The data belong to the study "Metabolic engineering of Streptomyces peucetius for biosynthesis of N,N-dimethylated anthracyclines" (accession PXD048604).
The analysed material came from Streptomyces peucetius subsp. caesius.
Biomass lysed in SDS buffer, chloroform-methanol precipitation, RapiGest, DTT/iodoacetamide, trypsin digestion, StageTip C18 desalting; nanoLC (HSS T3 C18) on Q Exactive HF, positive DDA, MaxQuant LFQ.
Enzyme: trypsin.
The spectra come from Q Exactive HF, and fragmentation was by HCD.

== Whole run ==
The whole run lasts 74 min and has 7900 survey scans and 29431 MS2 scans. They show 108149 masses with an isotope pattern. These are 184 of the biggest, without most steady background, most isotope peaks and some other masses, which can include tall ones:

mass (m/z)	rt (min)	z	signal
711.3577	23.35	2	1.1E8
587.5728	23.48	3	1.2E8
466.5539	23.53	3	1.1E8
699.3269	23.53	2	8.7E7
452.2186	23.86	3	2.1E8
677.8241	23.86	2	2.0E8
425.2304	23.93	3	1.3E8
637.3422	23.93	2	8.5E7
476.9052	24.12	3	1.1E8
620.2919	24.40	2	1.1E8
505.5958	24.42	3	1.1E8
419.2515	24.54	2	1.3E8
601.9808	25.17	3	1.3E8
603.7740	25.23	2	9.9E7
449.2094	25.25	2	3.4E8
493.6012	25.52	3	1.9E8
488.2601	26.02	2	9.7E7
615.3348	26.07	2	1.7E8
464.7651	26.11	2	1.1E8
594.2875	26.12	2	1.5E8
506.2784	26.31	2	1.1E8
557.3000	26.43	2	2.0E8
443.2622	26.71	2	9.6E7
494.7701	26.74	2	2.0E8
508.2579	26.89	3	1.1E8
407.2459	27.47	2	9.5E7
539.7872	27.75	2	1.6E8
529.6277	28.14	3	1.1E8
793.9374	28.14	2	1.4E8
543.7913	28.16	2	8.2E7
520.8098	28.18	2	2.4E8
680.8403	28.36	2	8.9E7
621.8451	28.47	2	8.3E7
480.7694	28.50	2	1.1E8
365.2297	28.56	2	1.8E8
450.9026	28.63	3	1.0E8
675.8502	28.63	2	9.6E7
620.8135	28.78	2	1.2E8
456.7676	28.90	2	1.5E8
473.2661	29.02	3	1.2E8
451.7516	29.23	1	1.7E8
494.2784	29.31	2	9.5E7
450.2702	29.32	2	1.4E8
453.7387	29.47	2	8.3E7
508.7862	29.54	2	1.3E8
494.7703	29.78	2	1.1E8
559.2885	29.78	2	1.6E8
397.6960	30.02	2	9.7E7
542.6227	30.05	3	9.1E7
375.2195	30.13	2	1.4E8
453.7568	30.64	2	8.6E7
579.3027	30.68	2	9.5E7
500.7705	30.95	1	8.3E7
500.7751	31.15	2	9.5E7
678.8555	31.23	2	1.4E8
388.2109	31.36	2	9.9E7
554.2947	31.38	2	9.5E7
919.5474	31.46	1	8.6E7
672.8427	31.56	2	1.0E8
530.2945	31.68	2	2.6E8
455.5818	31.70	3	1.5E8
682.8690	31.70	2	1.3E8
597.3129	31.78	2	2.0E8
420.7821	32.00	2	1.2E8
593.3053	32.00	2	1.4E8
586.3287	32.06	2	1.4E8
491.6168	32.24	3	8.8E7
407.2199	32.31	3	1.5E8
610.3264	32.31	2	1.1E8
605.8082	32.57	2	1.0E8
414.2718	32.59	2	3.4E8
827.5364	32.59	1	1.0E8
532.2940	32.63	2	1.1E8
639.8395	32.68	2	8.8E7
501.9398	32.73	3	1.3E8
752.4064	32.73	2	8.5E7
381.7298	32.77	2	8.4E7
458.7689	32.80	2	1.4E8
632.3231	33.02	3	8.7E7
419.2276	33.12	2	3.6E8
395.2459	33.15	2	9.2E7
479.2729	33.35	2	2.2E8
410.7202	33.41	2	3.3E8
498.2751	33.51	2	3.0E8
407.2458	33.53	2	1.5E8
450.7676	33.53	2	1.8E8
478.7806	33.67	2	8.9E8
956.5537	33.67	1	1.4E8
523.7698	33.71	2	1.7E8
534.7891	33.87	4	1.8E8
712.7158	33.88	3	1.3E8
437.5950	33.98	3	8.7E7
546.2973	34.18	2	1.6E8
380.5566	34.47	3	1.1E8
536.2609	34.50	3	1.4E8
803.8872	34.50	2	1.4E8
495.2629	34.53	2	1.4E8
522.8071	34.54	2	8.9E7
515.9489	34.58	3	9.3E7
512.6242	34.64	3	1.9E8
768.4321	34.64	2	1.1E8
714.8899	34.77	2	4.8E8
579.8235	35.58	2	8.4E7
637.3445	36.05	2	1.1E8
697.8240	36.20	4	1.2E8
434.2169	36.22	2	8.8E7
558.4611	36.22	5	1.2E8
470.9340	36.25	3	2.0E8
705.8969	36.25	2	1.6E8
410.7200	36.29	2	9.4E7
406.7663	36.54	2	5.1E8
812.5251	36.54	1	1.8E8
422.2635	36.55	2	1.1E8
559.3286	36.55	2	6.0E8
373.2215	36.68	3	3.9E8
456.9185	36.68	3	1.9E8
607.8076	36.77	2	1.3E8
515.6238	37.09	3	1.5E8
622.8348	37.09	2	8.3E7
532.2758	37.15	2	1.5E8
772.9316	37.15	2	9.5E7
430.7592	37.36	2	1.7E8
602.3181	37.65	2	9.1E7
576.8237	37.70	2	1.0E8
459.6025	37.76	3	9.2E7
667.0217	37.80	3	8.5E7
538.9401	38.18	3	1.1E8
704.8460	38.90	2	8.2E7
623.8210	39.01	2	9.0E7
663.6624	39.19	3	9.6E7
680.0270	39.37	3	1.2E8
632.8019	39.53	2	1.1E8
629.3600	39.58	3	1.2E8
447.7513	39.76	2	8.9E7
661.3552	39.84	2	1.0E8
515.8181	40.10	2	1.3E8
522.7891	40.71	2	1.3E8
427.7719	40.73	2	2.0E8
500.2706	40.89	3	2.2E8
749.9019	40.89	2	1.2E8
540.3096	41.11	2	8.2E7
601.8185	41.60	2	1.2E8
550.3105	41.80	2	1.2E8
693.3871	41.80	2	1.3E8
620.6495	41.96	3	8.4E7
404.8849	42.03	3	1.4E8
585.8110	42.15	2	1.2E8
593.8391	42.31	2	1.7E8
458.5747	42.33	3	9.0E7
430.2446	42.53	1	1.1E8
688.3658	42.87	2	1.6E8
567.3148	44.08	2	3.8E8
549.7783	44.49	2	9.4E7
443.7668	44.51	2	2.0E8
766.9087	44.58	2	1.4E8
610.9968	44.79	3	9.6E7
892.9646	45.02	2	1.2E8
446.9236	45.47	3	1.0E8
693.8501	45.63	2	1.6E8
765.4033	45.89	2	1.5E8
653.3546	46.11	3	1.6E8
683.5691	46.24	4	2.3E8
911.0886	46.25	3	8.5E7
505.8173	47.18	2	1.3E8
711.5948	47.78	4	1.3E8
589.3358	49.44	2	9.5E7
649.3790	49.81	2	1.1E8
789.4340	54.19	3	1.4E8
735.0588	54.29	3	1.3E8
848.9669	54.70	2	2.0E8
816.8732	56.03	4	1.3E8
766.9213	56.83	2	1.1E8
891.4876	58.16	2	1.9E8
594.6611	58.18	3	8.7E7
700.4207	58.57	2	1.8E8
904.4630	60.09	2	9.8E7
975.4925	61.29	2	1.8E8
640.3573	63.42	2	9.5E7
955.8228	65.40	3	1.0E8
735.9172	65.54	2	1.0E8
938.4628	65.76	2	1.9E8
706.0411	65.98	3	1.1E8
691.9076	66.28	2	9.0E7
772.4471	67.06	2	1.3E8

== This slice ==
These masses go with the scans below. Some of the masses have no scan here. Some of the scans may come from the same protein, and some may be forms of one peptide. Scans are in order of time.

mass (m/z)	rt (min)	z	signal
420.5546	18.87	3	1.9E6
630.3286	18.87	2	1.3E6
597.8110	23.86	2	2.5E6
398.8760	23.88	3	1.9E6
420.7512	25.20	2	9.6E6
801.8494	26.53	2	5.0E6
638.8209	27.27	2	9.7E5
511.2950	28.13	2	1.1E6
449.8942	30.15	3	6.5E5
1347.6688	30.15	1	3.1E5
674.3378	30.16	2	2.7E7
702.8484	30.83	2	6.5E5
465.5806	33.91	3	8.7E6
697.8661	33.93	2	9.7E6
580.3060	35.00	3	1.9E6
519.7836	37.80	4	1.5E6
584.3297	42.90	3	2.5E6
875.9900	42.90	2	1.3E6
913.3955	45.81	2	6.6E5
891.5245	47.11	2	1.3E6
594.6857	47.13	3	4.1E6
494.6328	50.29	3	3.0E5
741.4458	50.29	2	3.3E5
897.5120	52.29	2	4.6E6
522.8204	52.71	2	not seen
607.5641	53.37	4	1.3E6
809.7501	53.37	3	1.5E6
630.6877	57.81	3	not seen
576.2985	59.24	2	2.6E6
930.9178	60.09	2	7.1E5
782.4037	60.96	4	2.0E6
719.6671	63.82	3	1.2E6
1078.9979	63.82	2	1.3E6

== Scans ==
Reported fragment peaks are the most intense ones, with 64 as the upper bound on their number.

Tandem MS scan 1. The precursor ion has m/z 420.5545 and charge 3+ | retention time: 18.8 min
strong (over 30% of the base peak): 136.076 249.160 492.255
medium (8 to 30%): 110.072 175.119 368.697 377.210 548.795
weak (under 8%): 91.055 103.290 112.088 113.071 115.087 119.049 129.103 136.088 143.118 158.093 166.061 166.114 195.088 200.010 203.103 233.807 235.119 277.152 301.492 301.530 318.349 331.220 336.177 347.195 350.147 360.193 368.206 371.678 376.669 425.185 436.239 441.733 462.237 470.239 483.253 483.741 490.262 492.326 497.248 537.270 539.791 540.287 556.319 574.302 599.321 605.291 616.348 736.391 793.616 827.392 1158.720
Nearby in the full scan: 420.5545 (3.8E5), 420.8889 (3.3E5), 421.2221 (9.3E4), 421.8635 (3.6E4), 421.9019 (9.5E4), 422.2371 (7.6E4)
Leading candidate: YLTEHGVERR, 99%
Matched peaks: {"110.072": "H immonium", "112.088": "R-NH3 immonium", "136.076": "Y immonium", "158.093": "y(1)-NH3", "166.114": "y(2)++", "175.119": "y(1)", "195.088": "internal-HG", "249.160": "a(2)", "277.152": "b(2)", "331.220": "y(2)", "360.193": "b(3)-H2O", "368.206": "y(6)-H2O++", "368.697": "y(6)-NH3++", "377.210": "y(6)++", "441.733": "y(7)++", "483.253": "y(8)-H2O++", "483.741": "y(8)-NH3++", "492.255": "y(8)++", "539.791": "y(9)-H2O++", "540.287": "y(9)-NH3++", "548.795": "y(9)++", "599.321": "y(5)-NH3", "616.348": "y(5)", "736.391": "y(6)-NH3"}

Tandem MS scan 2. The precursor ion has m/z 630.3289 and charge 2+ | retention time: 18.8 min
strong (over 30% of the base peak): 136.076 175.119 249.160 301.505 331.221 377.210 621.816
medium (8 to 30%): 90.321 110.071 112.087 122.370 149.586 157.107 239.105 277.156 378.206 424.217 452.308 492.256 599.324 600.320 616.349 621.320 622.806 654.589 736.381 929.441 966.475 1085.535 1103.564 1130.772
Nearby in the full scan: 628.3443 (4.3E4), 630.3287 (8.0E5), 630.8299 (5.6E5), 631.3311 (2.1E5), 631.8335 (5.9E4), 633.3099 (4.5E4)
Same neutral mass as scan 1, at another charge and at about the same time. Shared peaks include that scan's b(2), y(1), y(2), y(5), y(6)++ and y(8)++.
Leading candidate: YLTEHGVERR, 99%
Matched peaks: {"110.071": "H immonium", "112.087": "R-NH3 immonium", "136.076": "Y immonium", "175.119": "y(1)", "249.160": "a(2)", "277.156": "b(2)", "331.221": "y(2)", "377.210": "y(6)++", "378.206": "b(3)", "492.256": "y(8)++", "599.324": "y(5)-NH3", "616.349": "y(5)", "621.320": "prec-H2O++", "621.816": "prec-NH3++", "736.381": "y(6)-NH3", "929.441": "b(8)", "966.475": "y(8)-NH3", "1085.535": "b(9)"}

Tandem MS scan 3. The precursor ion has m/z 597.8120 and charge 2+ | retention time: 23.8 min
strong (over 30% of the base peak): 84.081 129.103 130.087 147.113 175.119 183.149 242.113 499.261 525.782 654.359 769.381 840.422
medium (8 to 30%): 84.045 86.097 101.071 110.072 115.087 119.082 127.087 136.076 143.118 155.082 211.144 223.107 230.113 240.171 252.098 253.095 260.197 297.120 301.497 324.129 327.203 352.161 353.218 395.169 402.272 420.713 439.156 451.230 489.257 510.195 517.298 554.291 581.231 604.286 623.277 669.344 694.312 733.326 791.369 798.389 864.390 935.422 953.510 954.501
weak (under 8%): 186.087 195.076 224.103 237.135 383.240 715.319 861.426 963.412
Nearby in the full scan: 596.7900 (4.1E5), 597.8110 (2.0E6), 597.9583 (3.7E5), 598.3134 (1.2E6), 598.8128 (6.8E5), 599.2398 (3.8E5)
Leading candidate: SGPIADHDAALK, 99%
Matched peaks: {"84.081": "K-NH3 immonium", "86.097": "L/I immonium", "110.072": "H immonium", "129.103": "y(1)-H2O", "130.087": "y(1)-NH3", "147.113": "y(1)", "224.103": "b(3)-H2O", "242.113": "b(3)", "260.197": "y(2)", "324.129": "internal-ADH", "395.169": "internal-HDAA", "402.272": "y(4)", "420.713": "y(8)++", "439.156": "internal-ADHD", "517.298": "y(5)", "525.782": "y(10)++", "554.291": "y(11)++", "654.359": "y(6)", "769.381": "y(7)", "840.422": "y(8)", "864.390": "b(9)", "935.422": "b(10)", "953.510": "y(9)"}

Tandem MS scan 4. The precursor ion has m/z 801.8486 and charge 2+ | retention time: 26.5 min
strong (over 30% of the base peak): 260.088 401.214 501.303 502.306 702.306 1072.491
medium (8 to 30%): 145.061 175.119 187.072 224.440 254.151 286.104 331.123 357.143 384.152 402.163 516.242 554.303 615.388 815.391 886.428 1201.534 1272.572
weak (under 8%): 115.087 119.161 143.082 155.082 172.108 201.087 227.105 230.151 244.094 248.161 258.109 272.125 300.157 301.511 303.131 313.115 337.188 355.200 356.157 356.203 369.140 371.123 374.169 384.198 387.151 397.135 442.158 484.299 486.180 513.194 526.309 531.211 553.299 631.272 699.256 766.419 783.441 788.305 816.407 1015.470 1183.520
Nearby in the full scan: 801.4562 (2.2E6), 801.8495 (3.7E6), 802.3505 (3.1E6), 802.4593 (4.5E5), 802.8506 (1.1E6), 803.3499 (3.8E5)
Leading candidate: SGDAAEGEAIADDPER, 99%
Matched peaks: {"115.087": "internal-AA-CO", "143.082": "internal-AA", "145.061": "b(2)", "175.119": "y(1)", "187.072": "internal-DA", "201.087": "internal-AE", "244.094": "internal-GDA", "258.109": "internal-DAA", "260.088": "b(3)", "272.125": "internal-AAE", "300.157": "internal-IAD", "303.131": "a(4)", "313.115": "b(4)-H2O", "331.123": "b(4)", "374.169": "a(5)", "384.152": "b(5)-H2O", "387.151": "internal-DAAE", "401.214": "y(3)", "402.163": "b(5)", "513.194": "b(6)-H2O", "516.242": "y(4)", "531.211": "b(6)", "631.272": "y(5)", "699.256": "b(8)-H2O", "702.306": "y(6)", "788.305": "b(9)", "815.391": "y(7)", "886.428": "y(8)", "1015.470": "y(9)", "1072.491": "y(10)", "1183.520": "y(11)-H2O", "1201.534": "y(11)", "1272.572": "y(12)"}

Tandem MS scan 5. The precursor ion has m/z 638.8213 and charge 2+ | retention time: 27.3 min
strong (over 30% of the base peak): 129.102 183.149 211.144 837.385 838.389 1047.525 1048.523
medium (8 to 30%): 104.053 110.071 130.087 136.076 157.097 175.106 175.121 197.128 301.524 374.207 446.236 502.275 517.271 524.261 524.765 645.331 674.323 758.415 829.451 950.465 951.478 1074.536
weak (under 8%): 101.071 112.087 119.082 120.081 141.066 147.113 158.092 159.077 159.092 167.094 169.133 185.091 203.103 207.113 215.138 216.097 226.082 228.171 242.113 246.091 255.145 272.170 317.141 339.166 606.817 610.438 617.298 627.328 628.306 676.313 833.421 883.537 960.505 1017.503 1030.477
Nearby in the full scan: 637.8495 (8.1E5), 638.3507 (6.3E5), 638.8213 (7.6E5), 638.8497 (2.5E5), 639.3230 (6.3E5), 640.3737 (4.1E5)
Leading candidate: TTGGMALQASSPR, 99%
Matched peaks: {"101.071": "Q immonium", "104.053": "M immonium", "112.087": "R-NH3 immonium", "158.092": "y(1)-NH3", "175.106": "a(2)", "175.121": "y(1)", "185.091": "b(2)-H2O", "203.103": "b(2)", "216.097": "internal-TGG", "242.113": "b(3)-H2O", "246.091": "internal-GGM", "255.145": "y(2)-NH3", "272.170": "y(2)", "317.141": "b(4)", "446.236": "y(4)", "517.271": "y(5)", "627.328": "y(6)-H2O", "628.306": "y(6)-NH3", "645.331": "y(6)", "758.415": "y(7)", "829.451": "y(8)", "960.505": "y(9)", "1017.503": "y(10)", "1074.536": "y(11)"}
Apparently also in the isolation window: KVPLYGDGGNVR, charge 2, m/z 637.85; its peaks: b(2) 228.171, y(5) 502.275, y(6) 617.298, y(7) 674.323, y(8) 837.385, y(9) 950.465, y(10) 1047.525

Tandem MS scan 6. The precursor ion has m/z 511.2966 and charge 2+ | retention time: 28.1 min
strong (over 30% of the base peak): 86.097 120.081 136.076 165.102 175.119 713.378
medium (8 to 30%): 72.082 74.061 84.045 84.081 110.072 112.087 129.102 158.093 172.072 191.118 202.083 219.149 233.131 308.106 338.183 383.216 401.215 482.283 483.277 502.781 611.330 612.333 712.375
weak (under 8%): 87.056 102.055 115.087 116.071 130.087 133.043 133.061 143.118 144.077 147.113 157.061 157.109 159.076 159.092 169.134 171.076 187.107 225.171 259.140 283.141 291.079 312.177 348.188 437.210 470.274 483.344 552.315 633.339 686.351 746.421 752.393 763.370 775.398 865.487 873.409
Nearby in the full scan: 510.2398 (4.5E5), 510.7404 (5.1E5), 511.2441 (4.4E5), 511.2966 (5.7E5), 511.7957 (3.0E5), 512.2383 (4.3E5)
Leading candidate: RIAEYLTR, 99%
Matched peaks: {"74.061": "T immonium", "84.045": "E-H2O immonium", "86.097": "L/I immonium", "102.055": "E immonium", "112.087": "R-NH3 immonium", "136.076": "Y immonium", "157.109": "y(1)-H2O", "158.093": "y(1)-NH3", "175.119": "y(1)", "259.140": "y(2)-NH3", "470.274": "b(4)", "502.781": "prec-NH3++", "552.315": "y(4)", "633.339": "b(5)", "746.421": "b(6)", "752.393": "y(6)", "865.487": "y(7)"}

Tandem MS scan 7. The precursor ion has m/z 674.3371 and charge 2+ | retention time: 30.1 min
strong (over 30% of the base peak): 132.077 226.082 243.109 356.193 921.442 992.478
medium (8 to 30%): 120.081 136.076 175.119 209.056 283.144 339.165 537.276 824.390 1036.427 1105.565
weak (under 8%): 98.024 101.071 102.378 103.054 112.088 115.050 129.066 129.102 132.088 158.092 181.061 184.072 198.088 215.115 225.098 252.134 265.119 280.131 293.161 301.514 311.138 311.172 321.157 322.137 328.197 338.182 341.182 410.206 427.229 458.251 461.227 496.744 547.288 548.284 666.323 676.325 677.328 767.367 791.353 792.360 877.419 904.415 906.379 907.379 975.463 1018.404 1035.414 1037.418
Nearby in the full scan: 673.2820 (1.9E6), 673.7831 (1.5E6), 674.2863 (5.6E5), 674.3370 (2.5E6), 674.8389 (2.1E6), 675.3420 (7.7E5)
Leading candidate: NQIAPGTEGGFTR, 99%
Matched peaks: {"101.071": "Q immonium", "112.088": "R-NH3 immonium", "115.050": "internal-GG", "120.081": "F immonium", "158.092": "y(1)-NH3", "175.119": "y(1)", "215.115": "a(2)", "225.098": "b(2)-H2O", "226.082": "b(2)-NH3", "243.109": "b(2)", "328.197": "a(3)", "338.182": "b(3)-H2O", "339.165": "b(3)-NH3", "356.193": "b(3)", "410.206": "b(4)-NH3", "427.229": "b(4)", "461.227": "y(9)++", "496.744": "y(10)++", "537.276": "y(5)", "666.323": "y(6)", "767.367": "y(7)", "824.390": "y(8)", "904.415": "y(9)-NH3", "921.442": "y(9)", "975.463": "y(10)-NH3", "992.478": "y(10)", "1105.565": "y(11)"}
Apparently also in the isolation window: FYEDDESIGDR, charge 2, m/z 673.28; its peaks: b(2) 311.138, y(5) 547.288, y(6) 676.325, y(7) 791.353, y(8) 906.379

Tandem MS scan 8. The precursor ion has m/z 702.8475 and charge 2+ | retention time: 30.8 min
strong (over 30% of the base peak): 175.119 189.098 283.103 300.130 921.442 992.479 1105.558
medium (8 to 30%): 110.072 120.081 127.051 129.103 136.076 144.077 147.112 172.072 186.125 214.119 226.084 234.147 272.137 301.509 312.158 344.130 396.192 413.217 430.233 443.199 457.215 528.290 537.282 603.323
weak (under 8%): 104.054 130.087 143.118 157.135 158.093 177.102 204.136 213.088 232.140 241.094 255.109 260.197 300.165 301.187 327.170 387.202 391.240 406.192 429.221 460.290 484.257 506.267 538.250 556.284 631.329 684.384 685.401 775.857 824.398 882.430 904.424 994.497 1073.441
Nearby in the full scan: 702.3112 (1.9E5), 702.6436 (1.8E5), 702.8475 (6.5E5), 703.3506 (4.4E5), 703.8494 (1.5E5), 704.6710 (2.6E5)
Relative to scan 7, the neutral mass is about 57.02 Da heavier. The peaks in common include that scan's y(1), y(5), y(8), y(9), y(10) and y(11). Shifted by that mass: scan 7's b(2) to 300.130, b(3) to 413.217, b(4) to 484.257.
Leading candidate: [+57.0215]-NQIAPGTEGGFTR, 85%
Matched peaks: {"120.081": "F immonium", "144.077": "a(1)", "158.093": "y(1)-NH3", "172.072": "b(1)", "175.119": "y(1)", "272.137": "a(2)", "283.103": "b(2)-NH3", "300.130": "b(2)", "327.170": "internal-APGT", "396.192": "b(3)-NH3", "413.217": "b(3)", "484.257": "b(4)", "537.282": "y(5)", "824.398": "y(8)", "904.424": "y(9)-NH3", "921.442": "y(9)", "992.479": "y(10)", "1105.558": "y(11)"}

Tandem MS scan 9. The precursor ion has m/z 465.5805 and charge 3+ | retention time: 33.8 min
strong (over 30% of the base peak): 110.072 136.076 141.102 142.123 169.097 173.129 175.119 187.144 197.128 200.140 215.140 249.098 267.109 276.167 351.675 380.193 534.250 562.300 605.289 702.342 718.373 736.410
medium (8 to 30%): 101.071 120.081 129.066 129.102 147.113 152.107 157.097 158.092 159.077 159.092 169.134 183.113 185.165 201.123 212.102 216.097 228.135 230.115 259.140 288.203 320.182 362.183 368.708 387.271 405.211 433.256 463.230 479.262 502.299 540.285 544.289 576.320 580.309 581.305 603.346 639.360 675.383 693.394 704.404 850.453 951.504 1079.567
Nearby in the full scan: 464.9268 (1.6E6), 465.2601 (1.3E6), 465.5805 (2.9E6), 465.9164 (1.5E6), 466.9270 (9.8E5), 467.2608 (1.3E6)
Leading candidate: EHLVTLPAEETR, 99%
Matched peaks: {"110.072": "H immonium", "141.102": "internal-PA-CO", "158.092": "y(1)-NH3", "169.097": "internal-PA", "173.129": "internal-VT-CO", "175.119": "y(1)", "183.113": "internal-VT-H2O", "201.123": "internal-VT", "249.098": "b(2)-H2O", "259.140": "y(2)-NH3", "267.109": "b(2)", "276.167": "y(2)", "351.675": "y(6)++", "362.183": "b(3)-H2O", "380.193": "b(3)", "405.211": "y(3)", "479.262": "b(4)", "534.250": "y(4)", "562.300": "b(5)-H2O", "580.309": "b(5)", "605.289": "y(5)", "675.383": "b(6)-H2O", "693.394": "b(6)", "702.342": "y(6)"}
Apparently also in the isolation window: LTVGATNPHDVLR, charge 3, m/z 464.93; its peaks: b(2) 215.140, y(2) 288.203, y(3) 387.271, y(4) 502.299, y(5) 639.360, y(6) 736.410, y(7) 850.453, y(8) 951.504, y(10) 1079.567

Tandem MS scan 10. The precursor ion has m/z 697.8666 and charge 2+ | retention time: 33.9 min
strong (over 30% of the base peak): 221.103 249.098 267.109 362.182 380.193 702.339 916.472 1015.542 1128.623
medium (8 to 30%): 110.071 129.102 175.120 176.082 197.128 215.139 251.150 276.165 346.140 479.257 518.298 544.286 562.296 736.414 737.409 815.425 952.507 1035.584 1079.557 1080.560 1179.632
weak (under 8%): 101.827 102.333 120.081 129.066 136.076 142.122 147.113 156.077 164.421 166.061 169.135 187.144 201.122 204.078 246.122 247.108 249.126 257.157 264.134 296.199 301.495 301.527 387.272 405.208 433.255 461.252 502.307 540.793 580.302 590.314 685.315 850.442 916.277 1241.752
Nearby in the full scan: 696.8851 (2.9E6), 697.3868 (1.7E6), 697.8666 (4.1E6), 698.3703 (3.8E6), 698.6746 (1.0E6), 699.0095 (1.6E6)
Same neutral mass as scan 9, at another charge and at about the same time. The peaks in common include scan 9's b(2), b(3), b(4), b(5), y(1), y(2), y(3) and y(6).
Leading candidate: EHLVTLPAEETR, 99%
Matched peaks: {"110.071": "H immonium", "175.120": "y(1)", "187.144": "internal-TL-CO", "197.128": "internal-TL-H2O", "201.122": "internal-VT", "215.139": "internal-TL", "249.098": "b(2)-H2O", "251.150": "internal-HL", "267.109": "b(2)", "276.165": "y(2)", "362.182": "b(3)-H2O", "380.193": "b(3)", "405.208": "y(3)", "461.252": "b(4)-H2O", "479.257": "b(4)", "562.296": "b(5)-H2O", "580.302": "b(5)", "685.315": "y(6)-NH3", "702.339": "y(6)", "815.425": "y(7)", "916.472": "y(8)", "1015.542": "y(9)", "1128.623": "y(10)"}

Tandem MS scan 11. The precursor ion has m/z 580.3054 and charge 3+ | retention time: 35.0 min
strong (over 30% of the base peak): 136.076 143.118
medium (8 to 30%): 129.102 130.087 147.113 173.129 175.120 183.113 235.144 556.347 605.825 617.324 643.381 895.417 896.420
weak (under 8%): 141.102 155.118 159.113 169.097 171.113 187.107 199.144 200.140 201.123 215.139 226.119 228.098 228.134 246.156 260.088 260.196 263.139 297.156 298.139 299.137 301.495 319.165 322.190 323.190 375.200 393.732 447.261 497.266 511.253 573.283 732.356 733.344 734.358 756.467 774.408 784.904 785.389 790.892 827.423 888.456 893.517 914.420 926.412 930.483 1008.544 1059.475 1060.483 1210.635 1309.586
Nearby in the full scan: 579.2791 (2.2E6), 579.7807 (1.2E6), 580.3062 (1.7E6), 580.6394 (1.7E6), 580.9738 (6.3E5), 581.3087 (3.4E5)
Leading candidate: [+57.0215]-LGDSVTTDHISPAGAIK, 80%
Matched peaks: {"129.102": "y(1)-H2O", "130.087": "y(1)-NH3", "143.118": "a(1)", "147.113": "y(1)", "171.113": "b(1)", "200.140": "a(2)", "226.119": "internal-PAG", "228.134": "b(2)", "260.088": "internal-GDS", "260.196": "y(2)", "297.156": "internal-PAGA", "322.190": "y(7)++", "447.261": "y(9)++", "511.253": "b(5)-H2O", "556.347": "y(6)", "605.825": "y(12)++", "643.381": "y(7)", "756.467": "y(8)", "784.904": "y(16)++", "893.517": "y(9)", "1008.544": "y(10)", "1210.635": "y(12)"}

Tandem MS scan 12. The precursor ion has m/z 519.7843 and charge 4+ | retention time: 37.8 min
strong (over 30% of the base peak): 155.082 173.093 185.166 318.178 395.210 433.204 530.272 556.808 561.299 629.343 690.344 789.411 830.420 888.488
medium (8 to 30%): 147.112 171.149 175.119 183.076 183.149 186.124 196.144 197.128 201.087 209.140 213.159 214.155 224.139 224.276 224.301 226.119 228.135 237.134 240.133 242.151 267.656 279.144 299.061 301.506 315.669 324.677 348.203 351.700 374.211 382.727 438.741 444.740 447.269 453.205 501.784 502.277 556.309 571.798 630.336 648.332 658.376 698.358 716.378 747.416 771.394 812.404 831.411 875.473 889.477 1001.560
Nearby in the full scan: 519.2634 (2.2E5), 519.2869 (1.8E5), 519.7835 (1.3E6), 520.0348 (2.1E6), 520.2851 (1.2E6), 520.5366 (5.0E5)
Leading candidate: unidentified

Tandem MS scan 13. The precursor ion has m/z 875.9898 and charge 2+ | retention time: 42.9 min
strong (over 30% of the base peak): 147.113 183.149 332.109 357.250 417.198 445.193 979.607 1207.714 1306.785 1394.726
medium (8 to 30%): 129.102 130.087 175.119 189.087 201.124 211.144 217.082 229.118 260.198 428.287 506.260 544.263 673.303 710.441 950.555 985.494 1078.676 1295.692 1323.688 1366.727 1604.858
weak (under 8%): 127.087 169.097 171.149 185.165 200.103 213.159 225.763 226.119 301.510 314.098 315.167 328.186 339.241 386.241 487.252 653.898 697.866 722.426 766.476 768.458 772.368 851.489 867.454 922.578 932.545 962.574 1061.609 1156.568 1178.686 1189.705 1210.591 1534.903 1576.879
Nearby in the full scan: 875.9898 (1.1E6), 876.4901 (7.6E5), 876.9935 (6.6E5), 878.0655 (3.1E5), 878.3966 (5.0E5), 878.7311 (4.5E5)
Leading candidate: SEDIVEVGRPQLAPIK, 99%
Matched peaks: {"129.102": "y(1)-H2O", "130.087": "y(1)-NH3", "147.113": "y(1)", "169.097": "internal-AP", "183.149": "internal-PI-CO", "185.165": "internal-IV-CO", "189.087": "a(2)", "201.124": "internal-DI-CO", "211.144": "internal-PI", "213.159": "internal-IV", "217.082": "b(2)", "226.119": "internal-PQ", "229.118": "internal-DI", "260.198": "y(2)", "314.098": "b(3)-H2O", "328.186": "internal-DIV", "332.109": "b(3)", "339.241": "y(3)-H2O", "357.250": "y(3)", "417.198": "a(4)", "428.287": "y(4)", "445.193": "b(4)", "544.263": "b(5)", "653.898": "y(12)++", "673.303": "b(6)", "697.866": "b(13)++", "710.441": "y(13)++", "766.476": "y(7)", "772.368": "b(7)", "922.578": "y(8)", "962.574": "y(9)-NH3", "979.607": "y(9)", "985.494": "b(9)", "1078.676": "y(10)", "1189.705": "y(11)-H2O", "1207.714": "y(11)", "1295.692": "a(12)", "1306.785": "y(12)", "1323.688": "b(12)", "1366.727": "a(13)", "1394.726": "b(13)", "1534.903": "y(14)", "1576.879": "a(15)", "1604.858": "b(15)"}

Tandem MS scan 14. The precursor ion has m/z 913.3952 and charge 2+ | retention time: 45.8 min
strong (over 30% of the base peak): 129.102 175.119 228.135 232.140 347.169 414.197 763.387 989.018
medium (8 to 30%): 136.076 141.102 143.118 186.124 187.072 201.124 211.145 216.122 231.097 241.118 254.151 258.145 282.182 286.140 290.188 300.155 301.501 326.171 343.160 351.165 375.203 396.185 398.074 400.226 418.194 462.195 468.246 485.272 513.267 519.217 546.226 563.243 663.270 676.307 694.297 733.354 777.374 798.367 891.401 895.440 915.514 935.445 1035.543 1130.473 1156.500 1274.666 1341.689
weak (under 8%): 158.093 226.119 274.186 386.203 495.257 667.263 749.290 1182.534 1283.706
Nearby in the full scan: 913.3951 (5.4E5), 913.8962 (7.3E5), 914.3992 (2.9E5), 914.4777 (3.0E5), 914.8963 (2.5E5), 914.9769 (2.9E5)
Leading candidate: unidentified

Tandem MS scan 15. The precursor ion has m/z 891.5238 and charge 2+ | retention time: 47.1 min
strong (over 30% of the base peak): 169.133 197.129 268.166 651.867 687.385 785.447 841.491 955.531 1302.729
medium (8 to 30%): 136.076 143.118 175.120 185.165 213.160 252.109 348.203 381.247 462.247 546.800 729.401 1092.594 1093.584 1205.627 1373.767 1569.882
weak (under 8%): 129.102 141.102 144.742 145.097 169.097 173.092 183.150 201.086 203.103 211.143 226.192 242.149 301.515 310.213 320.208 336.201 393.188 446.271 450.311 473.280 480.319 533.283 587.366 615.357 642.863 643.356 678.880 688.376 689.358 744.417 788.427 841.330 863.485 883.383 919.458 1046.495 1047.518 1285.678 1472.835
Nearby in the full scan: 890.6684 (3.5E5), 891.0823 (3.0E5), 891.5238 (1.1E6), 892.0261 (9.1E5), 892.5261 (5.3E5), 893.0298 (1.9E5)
Leading candidate: LVPVAPLHNPANITGIR, 99%
Matched peaks: {"141.102": "internal-AP-CO", "169.097": "internal-AP", "169.133": "internal-VP-CO", "175.120": "y(1)", "183.150": "internal-PL-CO", "185.165": "a(2)", "197.129": "internal-VP", "211.143": "internal-PL", "213.160": "b(2)", "252.109": "internal-HN", "268.166": "internal-PVA", "310.213": "b(3)", "348.203": "internal-PLH", "381.247": "internal-VAPL", "446.271": "y(4)", "462.247": "internal-PLHN", "480.319": "b(5)", "546.800": "y(10)++", "642.863": "y(12)-H2O++", "643.356": "y(12)-NH3++", "651.867": "y(12)++", "678.880": "y(13)-NH3++", "687.385": "y(13)++", "785.447": "y(15)++", "841.491": "y(8)", "955.531": "y(9)", "1092.594": "y(10)", "1302.729": "y(12)", "1373.767": "y(13)", "1472.835": "y(14)", "1569.882": "y(15)"}

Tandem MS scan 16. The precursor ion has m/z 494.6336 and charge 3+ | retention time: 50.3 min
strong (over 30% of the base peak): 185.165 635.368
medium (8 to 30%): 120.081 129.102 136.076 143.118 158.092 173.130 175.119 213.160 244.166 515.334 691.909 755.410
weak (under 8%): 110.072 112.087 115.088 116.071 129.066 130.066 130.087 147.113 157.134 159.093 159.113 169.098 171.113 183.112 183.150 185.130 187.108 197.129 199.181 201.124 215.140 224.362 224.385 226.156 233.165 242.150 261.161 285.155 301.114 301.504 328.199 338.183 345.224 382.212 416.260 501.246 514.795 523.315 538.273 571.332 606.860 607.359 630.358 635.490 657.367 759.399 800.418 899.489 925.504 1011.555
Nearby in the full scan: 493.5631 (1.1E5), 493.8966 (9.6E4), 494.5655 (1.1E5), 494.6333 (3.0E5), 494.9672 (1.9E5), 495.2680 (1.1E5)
Leading candidate: VLGALLREDVAGLR, 99%
Matched peaks: {"112.087": "R-NH3 immonium", "129.066": "internal-GA", "143.118": "internal-LG-CO", "157.134": "internal-AL-CO", "158.092": "y(1)-NH3", "171.113": "internal-LG", "175.119": "y(1)", "185.130": "internal-AL", "185.165": "a(2)", "213.160": "b(2)", "242.150": "internal-LGA", "328.199": "y(3)-NH3", "345.224": "y(3)", "416.260": "y(4)", "514.795": "y(9)++", "515.334": "y(5)", "571.332": "y(10)++", "606.860": "y(11)++", "607.359": "y(11)++ 13C", "630.358": "y(6)", "635.368": "y(12)++", "691.909": "y(13)++", "759.399": "y(7)", "1011.555": "y(9)-NH3"}

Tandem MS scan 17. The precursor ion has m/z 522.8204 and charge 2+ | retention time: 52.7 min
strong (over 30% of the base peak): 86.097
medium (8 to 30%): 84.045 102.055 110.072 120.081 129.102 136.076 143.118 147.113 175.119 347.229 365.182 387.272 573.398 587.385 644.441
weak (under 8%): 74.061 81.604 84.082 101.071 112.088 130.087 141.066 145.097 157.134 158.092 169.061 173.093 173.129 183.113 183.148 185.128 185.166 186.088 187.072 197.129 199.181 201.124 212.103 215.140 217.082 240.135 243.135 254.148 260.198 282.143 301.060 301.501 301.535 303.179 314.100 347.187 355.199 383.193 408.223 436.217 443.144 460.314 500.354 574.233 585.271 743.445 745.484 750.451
Leading candidate: EGLTAIISIK, 99%
Matched peaks: {"74.061": "T immonium", "84.045": "E-H2O immonium", "84.082": "K-NH3 immonium", "86.097": "L/I immonium", "102.055": "a(1)", "129.102": "y(1)-H2O", "130.087": "y(1)-NH3", "145.097": "internal-TA-CO", "147.113": "y(1)", "157.134": "internal-AI-CO", "169.061": "b(2)-H2O", "173.093": "internal-TA", "173.129": "internal-IS-CO", "183.113": "internal-IS-H2O", "185.128": "internal-AI", "187.072": "b(2)", "197.129": "internal-LT-H2O", "201.124": "internal-IS", "215.140": "internal-LT", "260.198": "y(2)", "282.143": "b(3)-H2O", "347.229": "y(3)", "383.193": "b(4)-H2O", "460.314": "y(4)", "573.398": "y(5)", "644.441": "y(6)", "745.484": "y(7)"}
Apparently also in the isolation window: IEDSEIEYSIVLR, charge 3, m/z 522.61; its peaks: y(1) 175.119, b(2) 243.135, y(3) 387.272, y(4) 500.354, b(5) 574.233, y(5) 587.385, y(6) 750.451

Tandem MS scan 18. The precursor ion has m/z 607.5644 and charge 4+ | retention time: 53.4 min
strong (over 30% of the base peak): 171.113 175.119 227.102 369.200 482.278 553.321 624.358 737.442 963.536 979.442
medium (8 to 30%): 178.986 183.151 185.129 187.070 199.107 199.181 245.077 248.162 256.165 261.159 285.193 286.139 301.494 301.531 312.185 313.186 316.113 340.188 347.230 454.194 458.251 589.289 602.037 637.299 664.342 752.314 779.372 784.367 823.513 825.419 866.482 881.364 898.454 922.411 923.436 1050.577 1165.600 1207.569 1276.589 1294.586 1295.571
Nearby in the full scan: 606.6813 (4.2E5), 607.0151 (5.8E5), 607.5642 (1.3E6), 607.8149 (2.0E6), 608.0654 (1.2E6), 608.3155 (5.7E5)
Leading candidate: AVADELAHDGLGLDSPELAAIGHR, 99%
Matched peaks: {"171.113": "b(2)", "175.119": "y(1)", "185.129": "internal-LA", "187.070": "internal-AD", "199.107": "internal-PE-CO", "227.102": "internal-PE", "245.077": "internal-DE", "256.165": "internal-LAA", "286.139": "internal-VAD", "313.186": "internal-AAIG", "316.113": "internal-ADE", "340.188": "internal-PEL", "369.200": "y(3)", "482.278": "y(4)", "553.321": "y(5)", "624.358": "y(6)", "737.442": "y(7)", "866.482": "y(8)", "963.536": "y(9)", "979.442": "b(10)", "1050.577": "y(10)", "1165.600": "y(11)"}

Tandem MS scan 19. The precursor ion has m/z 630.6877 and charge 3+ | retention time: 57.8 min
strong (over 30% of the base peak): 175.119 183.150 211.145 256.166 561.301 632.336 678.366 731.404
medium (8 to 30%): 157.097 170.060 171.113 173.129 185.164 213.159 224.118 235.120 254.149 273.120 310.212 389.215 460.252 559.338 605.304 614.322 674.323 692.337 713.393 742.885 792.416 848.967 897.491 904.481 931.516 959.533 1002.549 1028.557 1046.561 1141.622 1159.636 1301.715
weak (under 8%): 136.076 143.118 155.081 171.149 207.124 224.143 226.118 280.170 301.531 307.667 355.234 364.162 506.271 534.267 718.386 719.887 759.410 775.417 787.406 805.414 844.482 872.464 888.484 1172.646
Leading candidate: GVVVPHEGIASLVATAVDR, 99%
Matched peaks: {"143.118": "internal-GI-CO", "157.097": "b(2)", "171.113": "internal-GI", "175.119": "y(1)", "185.164": "internal-LV-CO", "207.124": "internal-PH-CO", "213.159": "internal-LV", "235.120": "internal-PH", "256.166": "b(3)", "273.120": "y(2)-NH3", "307.667": "y(6)-H2O++", "355.234": "b(4)", "364.162": "internal-PHE", "389.215": "y(3)", "460.252": "y(4)", "534.267": "internal-PHEGI", "561.301": "y(5)", "605.304": "internal-PHEGIA", "614.322": "y(6)-H2O", "632.336": "y(6)", "713.393": "y(7)-H2O", "718.386": "b(7)", "719.887": "y(14)++", "731.404": "y(7)", "759.410": "y(15)-H2O++", "775.417": "b(8)", "844.482": "y(8)", "888.484": "b(9)", "931.516": "y(9)", "959.533": "b(10)", "1002.549": "y(10)", "1028.557": "b(11)-H2O", "1046.561": "b(11)", "1141.622": "b(12)-H2O", "1159.636": "b(12)", "1172.646": "y(12)", "1301.715": "y(13)"}

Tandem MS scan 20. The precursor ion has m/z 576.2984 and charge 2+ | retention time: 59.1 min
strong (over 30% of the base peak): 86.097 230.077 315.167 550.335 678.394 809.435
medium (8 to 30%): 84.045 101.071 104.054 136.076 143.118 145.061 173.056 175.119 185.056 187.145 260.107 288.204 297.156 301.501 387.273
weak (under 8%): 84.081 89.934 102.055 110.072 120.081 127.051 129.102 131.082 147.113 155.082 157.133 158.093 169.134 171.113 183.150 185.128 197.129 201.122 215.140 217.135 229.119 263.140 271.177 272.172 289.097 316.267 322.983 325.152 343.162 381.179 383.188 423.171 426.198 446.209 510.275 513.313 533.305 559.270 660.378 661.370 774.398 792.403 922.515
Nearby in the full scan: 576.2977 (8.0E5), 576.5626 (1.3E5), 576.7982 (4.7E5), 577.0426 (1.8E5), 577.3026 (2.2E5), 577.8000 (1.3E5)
Leading candidate: N[+0.9840]GGIMQYVLR, 99%
Matched peaks: {"84.045": "Q-NH3 immonium", "86.097": "L/I immonium", "101.071": "Q immonium", "104.054": "M immonium", "136.076": "Y immonium", "143.118": "internal-GI-CO", "145.061": "a(2)", "158.093": "y(1)-NH3", "171.113": "internal-GI", "173.056": "b(2)", "175.119": "y(1)", "230.077": "b(3)", "260.107": "internal-MQ", "263.140": "internal-YV", "271.177": "y(2)-NH3", "288.204": "y(2)", "315.167": "a(4)", "325.152": "b(4)-H2O", "343.162": "b(4)", "387.273": "y(3)", "423.171": "internal-MQY", "510.275": "y(9)-NH3++", "533.305": "y(4)-NH3", "550.335": "y(4)", "661.370": "y(5)-NH3", "678.394": "y(5)", "792.403": "y(6)-NH3", "809.435": "y(6)", "922.515": "y(7)"}

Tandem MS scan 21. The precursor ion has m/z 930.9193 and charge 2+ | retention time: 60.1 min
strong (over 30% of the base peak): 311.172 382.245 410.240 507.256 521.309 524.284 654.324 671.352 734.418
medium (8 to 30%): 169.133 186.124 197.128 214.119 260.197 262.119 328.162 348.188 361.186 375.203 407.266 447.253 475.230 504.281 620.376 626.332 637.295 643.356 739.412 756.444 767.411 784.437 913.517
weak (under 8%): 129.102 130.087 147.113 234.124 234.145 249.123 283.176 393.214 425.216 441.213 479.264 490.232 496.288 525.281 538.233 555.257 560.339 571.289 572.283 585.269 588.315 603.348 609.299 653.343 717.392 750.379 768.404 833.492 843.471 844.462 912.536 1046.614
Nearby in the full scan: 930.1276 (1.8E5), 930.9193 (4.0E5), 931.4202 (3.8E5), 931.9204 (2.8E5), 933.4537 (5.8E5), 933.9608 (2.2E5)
Leading candidate: not identified

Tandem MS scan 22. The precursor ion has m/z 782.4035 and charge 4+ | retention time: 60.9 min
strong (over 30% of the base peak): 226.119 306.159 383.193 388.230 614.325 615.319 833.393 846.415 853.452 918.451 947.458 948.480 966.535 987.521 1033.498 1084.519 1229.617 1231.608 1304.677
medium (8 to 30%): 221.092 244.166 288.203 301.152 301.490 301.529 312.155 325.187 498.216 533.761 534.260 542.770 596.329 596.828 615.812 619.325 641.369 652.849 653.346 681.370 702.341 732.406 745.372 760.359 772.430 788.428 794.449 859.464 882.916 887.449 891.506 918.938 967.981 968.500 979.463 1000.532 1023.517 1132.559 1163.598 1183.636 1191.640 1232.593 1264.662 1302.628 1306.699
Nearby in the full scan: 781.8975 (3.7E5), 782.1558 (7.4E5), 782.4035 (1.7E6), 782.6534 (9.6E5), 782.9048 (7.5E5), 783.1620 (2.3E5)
Leading candidate: TAQALRPDLPQVAVFDTAFHTTMPEAAAR at M+1, 99%
Matched peaks: {"226.119": "internal-PQ", "301.152": "b(3)", "325.187": "internal-PQV", "388.230": "y(4)", "533.761": "y(10)-H2O++", "534.260": "y(10)-NH3++", "542.770": "y(10)++", "596.329": "b(11)++", "596.828": "b(11)++ 13C", "614.325": "y(6)", "641.369": "b(6)", "681.370": "b(13)++", "702.341": "y(13)++", "745.372": "y(7)", "833.393": "y(15)++", "846.415": "y(8)", "853.452": "b(8)", "882.916": "y(16)++", "918.451": "y(17)++", "947.458": "y(9)", "966.535": "b(9)", "967.981": "y(18)++", "1084.519": "y(10)", "1191.640": "b(11)", "1231.608": "y(11)", "1302.628": "y(12)"}

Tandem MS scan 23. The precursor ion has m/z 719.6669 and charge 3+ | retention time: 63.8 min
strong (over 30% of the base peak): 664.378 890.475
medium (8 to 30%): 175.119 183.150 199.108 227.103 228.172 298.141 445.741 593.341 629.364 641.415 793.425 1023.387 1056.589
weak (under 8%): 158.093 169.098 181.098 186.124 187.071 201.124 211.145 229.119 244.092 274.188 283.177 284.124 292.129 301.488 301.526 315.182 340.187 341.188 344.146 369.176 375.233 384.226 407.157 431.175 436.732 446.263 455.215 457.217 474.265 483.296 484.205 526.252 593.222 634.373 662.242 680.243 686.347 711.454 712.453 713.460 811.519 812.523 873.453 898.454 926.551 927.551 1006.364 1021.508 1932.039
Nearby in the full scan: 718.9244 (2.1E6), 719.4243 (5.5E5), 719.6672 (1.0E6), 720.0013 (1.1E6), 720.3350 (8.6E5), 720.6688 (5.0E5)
Leading candidate: YQDGESLDDLMPEAFATVR, 99%
Matched peaks: {"158.093": "y(1)-NH3", "175.119": "y(1)", "187.071": "internal-GE", "199.108": "internal-PE-CO", "201.124": "internal-SL", "227.103": "internal-PE", "229.119": "internal-LD", "244.092": "internal-QD", "274.188": "y(2)", "292.129": "b(2)", "298.141": "internal-PEA", "344.146": "internal-LDD", "375.233": "y(3)", "407.157": "b(3)", "431.175": "internal-SLDD", "436.732": "y(8)-H2O++", "445.741": "y(8)++", "593.222": "b(5)", "593.341": "y(5)", "662.242": "b(6)-H2O", "664.378": "y(6)", "793.425": "y(7)", "873.453": "y(8)-NH3", "890.475": "y(8)", "1006.364": "b(9)-NH3", "1021.508": "y(9)", "1023.387": "b(9)"}

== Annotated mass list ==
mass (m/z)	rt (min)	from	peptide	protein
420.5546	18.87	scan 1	YLTEHGVERR	acnA
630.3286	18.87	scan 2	YLTEHGVERR	acnA
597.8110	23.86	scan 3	SGPIADHDAALK	ackA
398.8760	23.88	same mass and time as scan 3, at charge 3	SGPIADHDAALK	ackA
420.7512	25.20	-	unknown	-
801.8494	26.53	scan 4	SGDAAEGEAIADDPER	-
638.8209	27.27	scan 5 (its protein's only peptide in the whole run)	TTGGMALQASSPR	Cobyrinic acid a,c-diamide synthase (A0ABY6I301) (rests on one peptide)
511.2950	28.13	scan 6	RIAEYLTR	-
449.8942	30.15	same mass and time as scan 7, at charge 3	NQIAPGTEGGFTR	acnA
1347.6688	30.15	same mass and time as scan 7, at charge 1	NQIAPGTEGGFTR	acnA
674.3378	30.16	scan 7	NQIAPGTEGGFTR	acnA
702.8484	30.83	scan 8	[+57.0215]-NQIAPGTEGGFTR	acnA
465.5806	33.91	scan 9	EHLVTLPAEETR	-
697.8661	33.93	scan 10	EHLVTLPAEETR	-
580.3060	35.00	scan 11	[+57.0215]-LGDSVTTDHISPAGAIK (uncertain)	acnA, if the peptide is right
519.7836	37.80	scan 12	unknown	-
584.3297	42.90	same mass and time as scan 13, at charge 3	SEDIVEVGRPQLAPIK	Integral membrane protein (A0ABY6I791)
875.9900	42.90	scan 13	SEDIVEVGRPQLAPIK	Integral membrane protein (A0ABY6I791)
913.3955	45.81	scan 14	unknown	-
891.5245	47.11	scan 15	LVPVAPLHNPANITGIR	ackA
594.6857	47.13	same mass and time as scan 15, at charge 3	LVPVAPLHNPANITGIR	ackA
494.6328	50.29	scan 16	VLGALLREDVAGLR	-
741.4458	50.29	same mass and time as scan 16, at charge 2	VLGALLREDVAGLR	-
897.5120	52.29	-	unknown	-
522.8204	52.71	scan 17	EGLTAIISIK	-
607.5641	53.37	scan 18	AVADELAHDGLGLDSPELAAIGHR	ackA
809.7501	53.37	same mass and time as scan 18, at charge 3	AVADELAHDGLGLDSPELAAIGHR	ackA
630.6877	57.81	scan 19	GVVVPHEGIASLVATAVDR	-
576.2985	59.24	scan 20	N[+0.9840]GGIMQYVLR	acnA
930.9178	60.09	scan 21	unknown	-
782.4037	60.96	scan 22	TAQALRPDLPQVAVFDTAFHTTMPEAAAR at M+1	ackA
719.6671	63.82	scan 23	YQDGESLDDLMPEAFATVR	-
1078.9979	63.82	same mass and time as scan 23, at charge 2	YQDGESLDDLMPEAFATVR	-

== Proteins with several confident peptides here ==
- Scans 1, 2, 7, 8 and 20: 3 peptides of Aconitate hydratase (acnA, A0ABY6IE04). These scans cover residues 709-718, 745-757 and 896-905 of its 910 residues. Scan 11 may belong here too.
- Scans 3, 15, 18 and 22: 4 peptides of Acetate kinase (ackA, A0ABY6IBV2). These scans cover residues 59-94 and 119-164 of its 400 residues.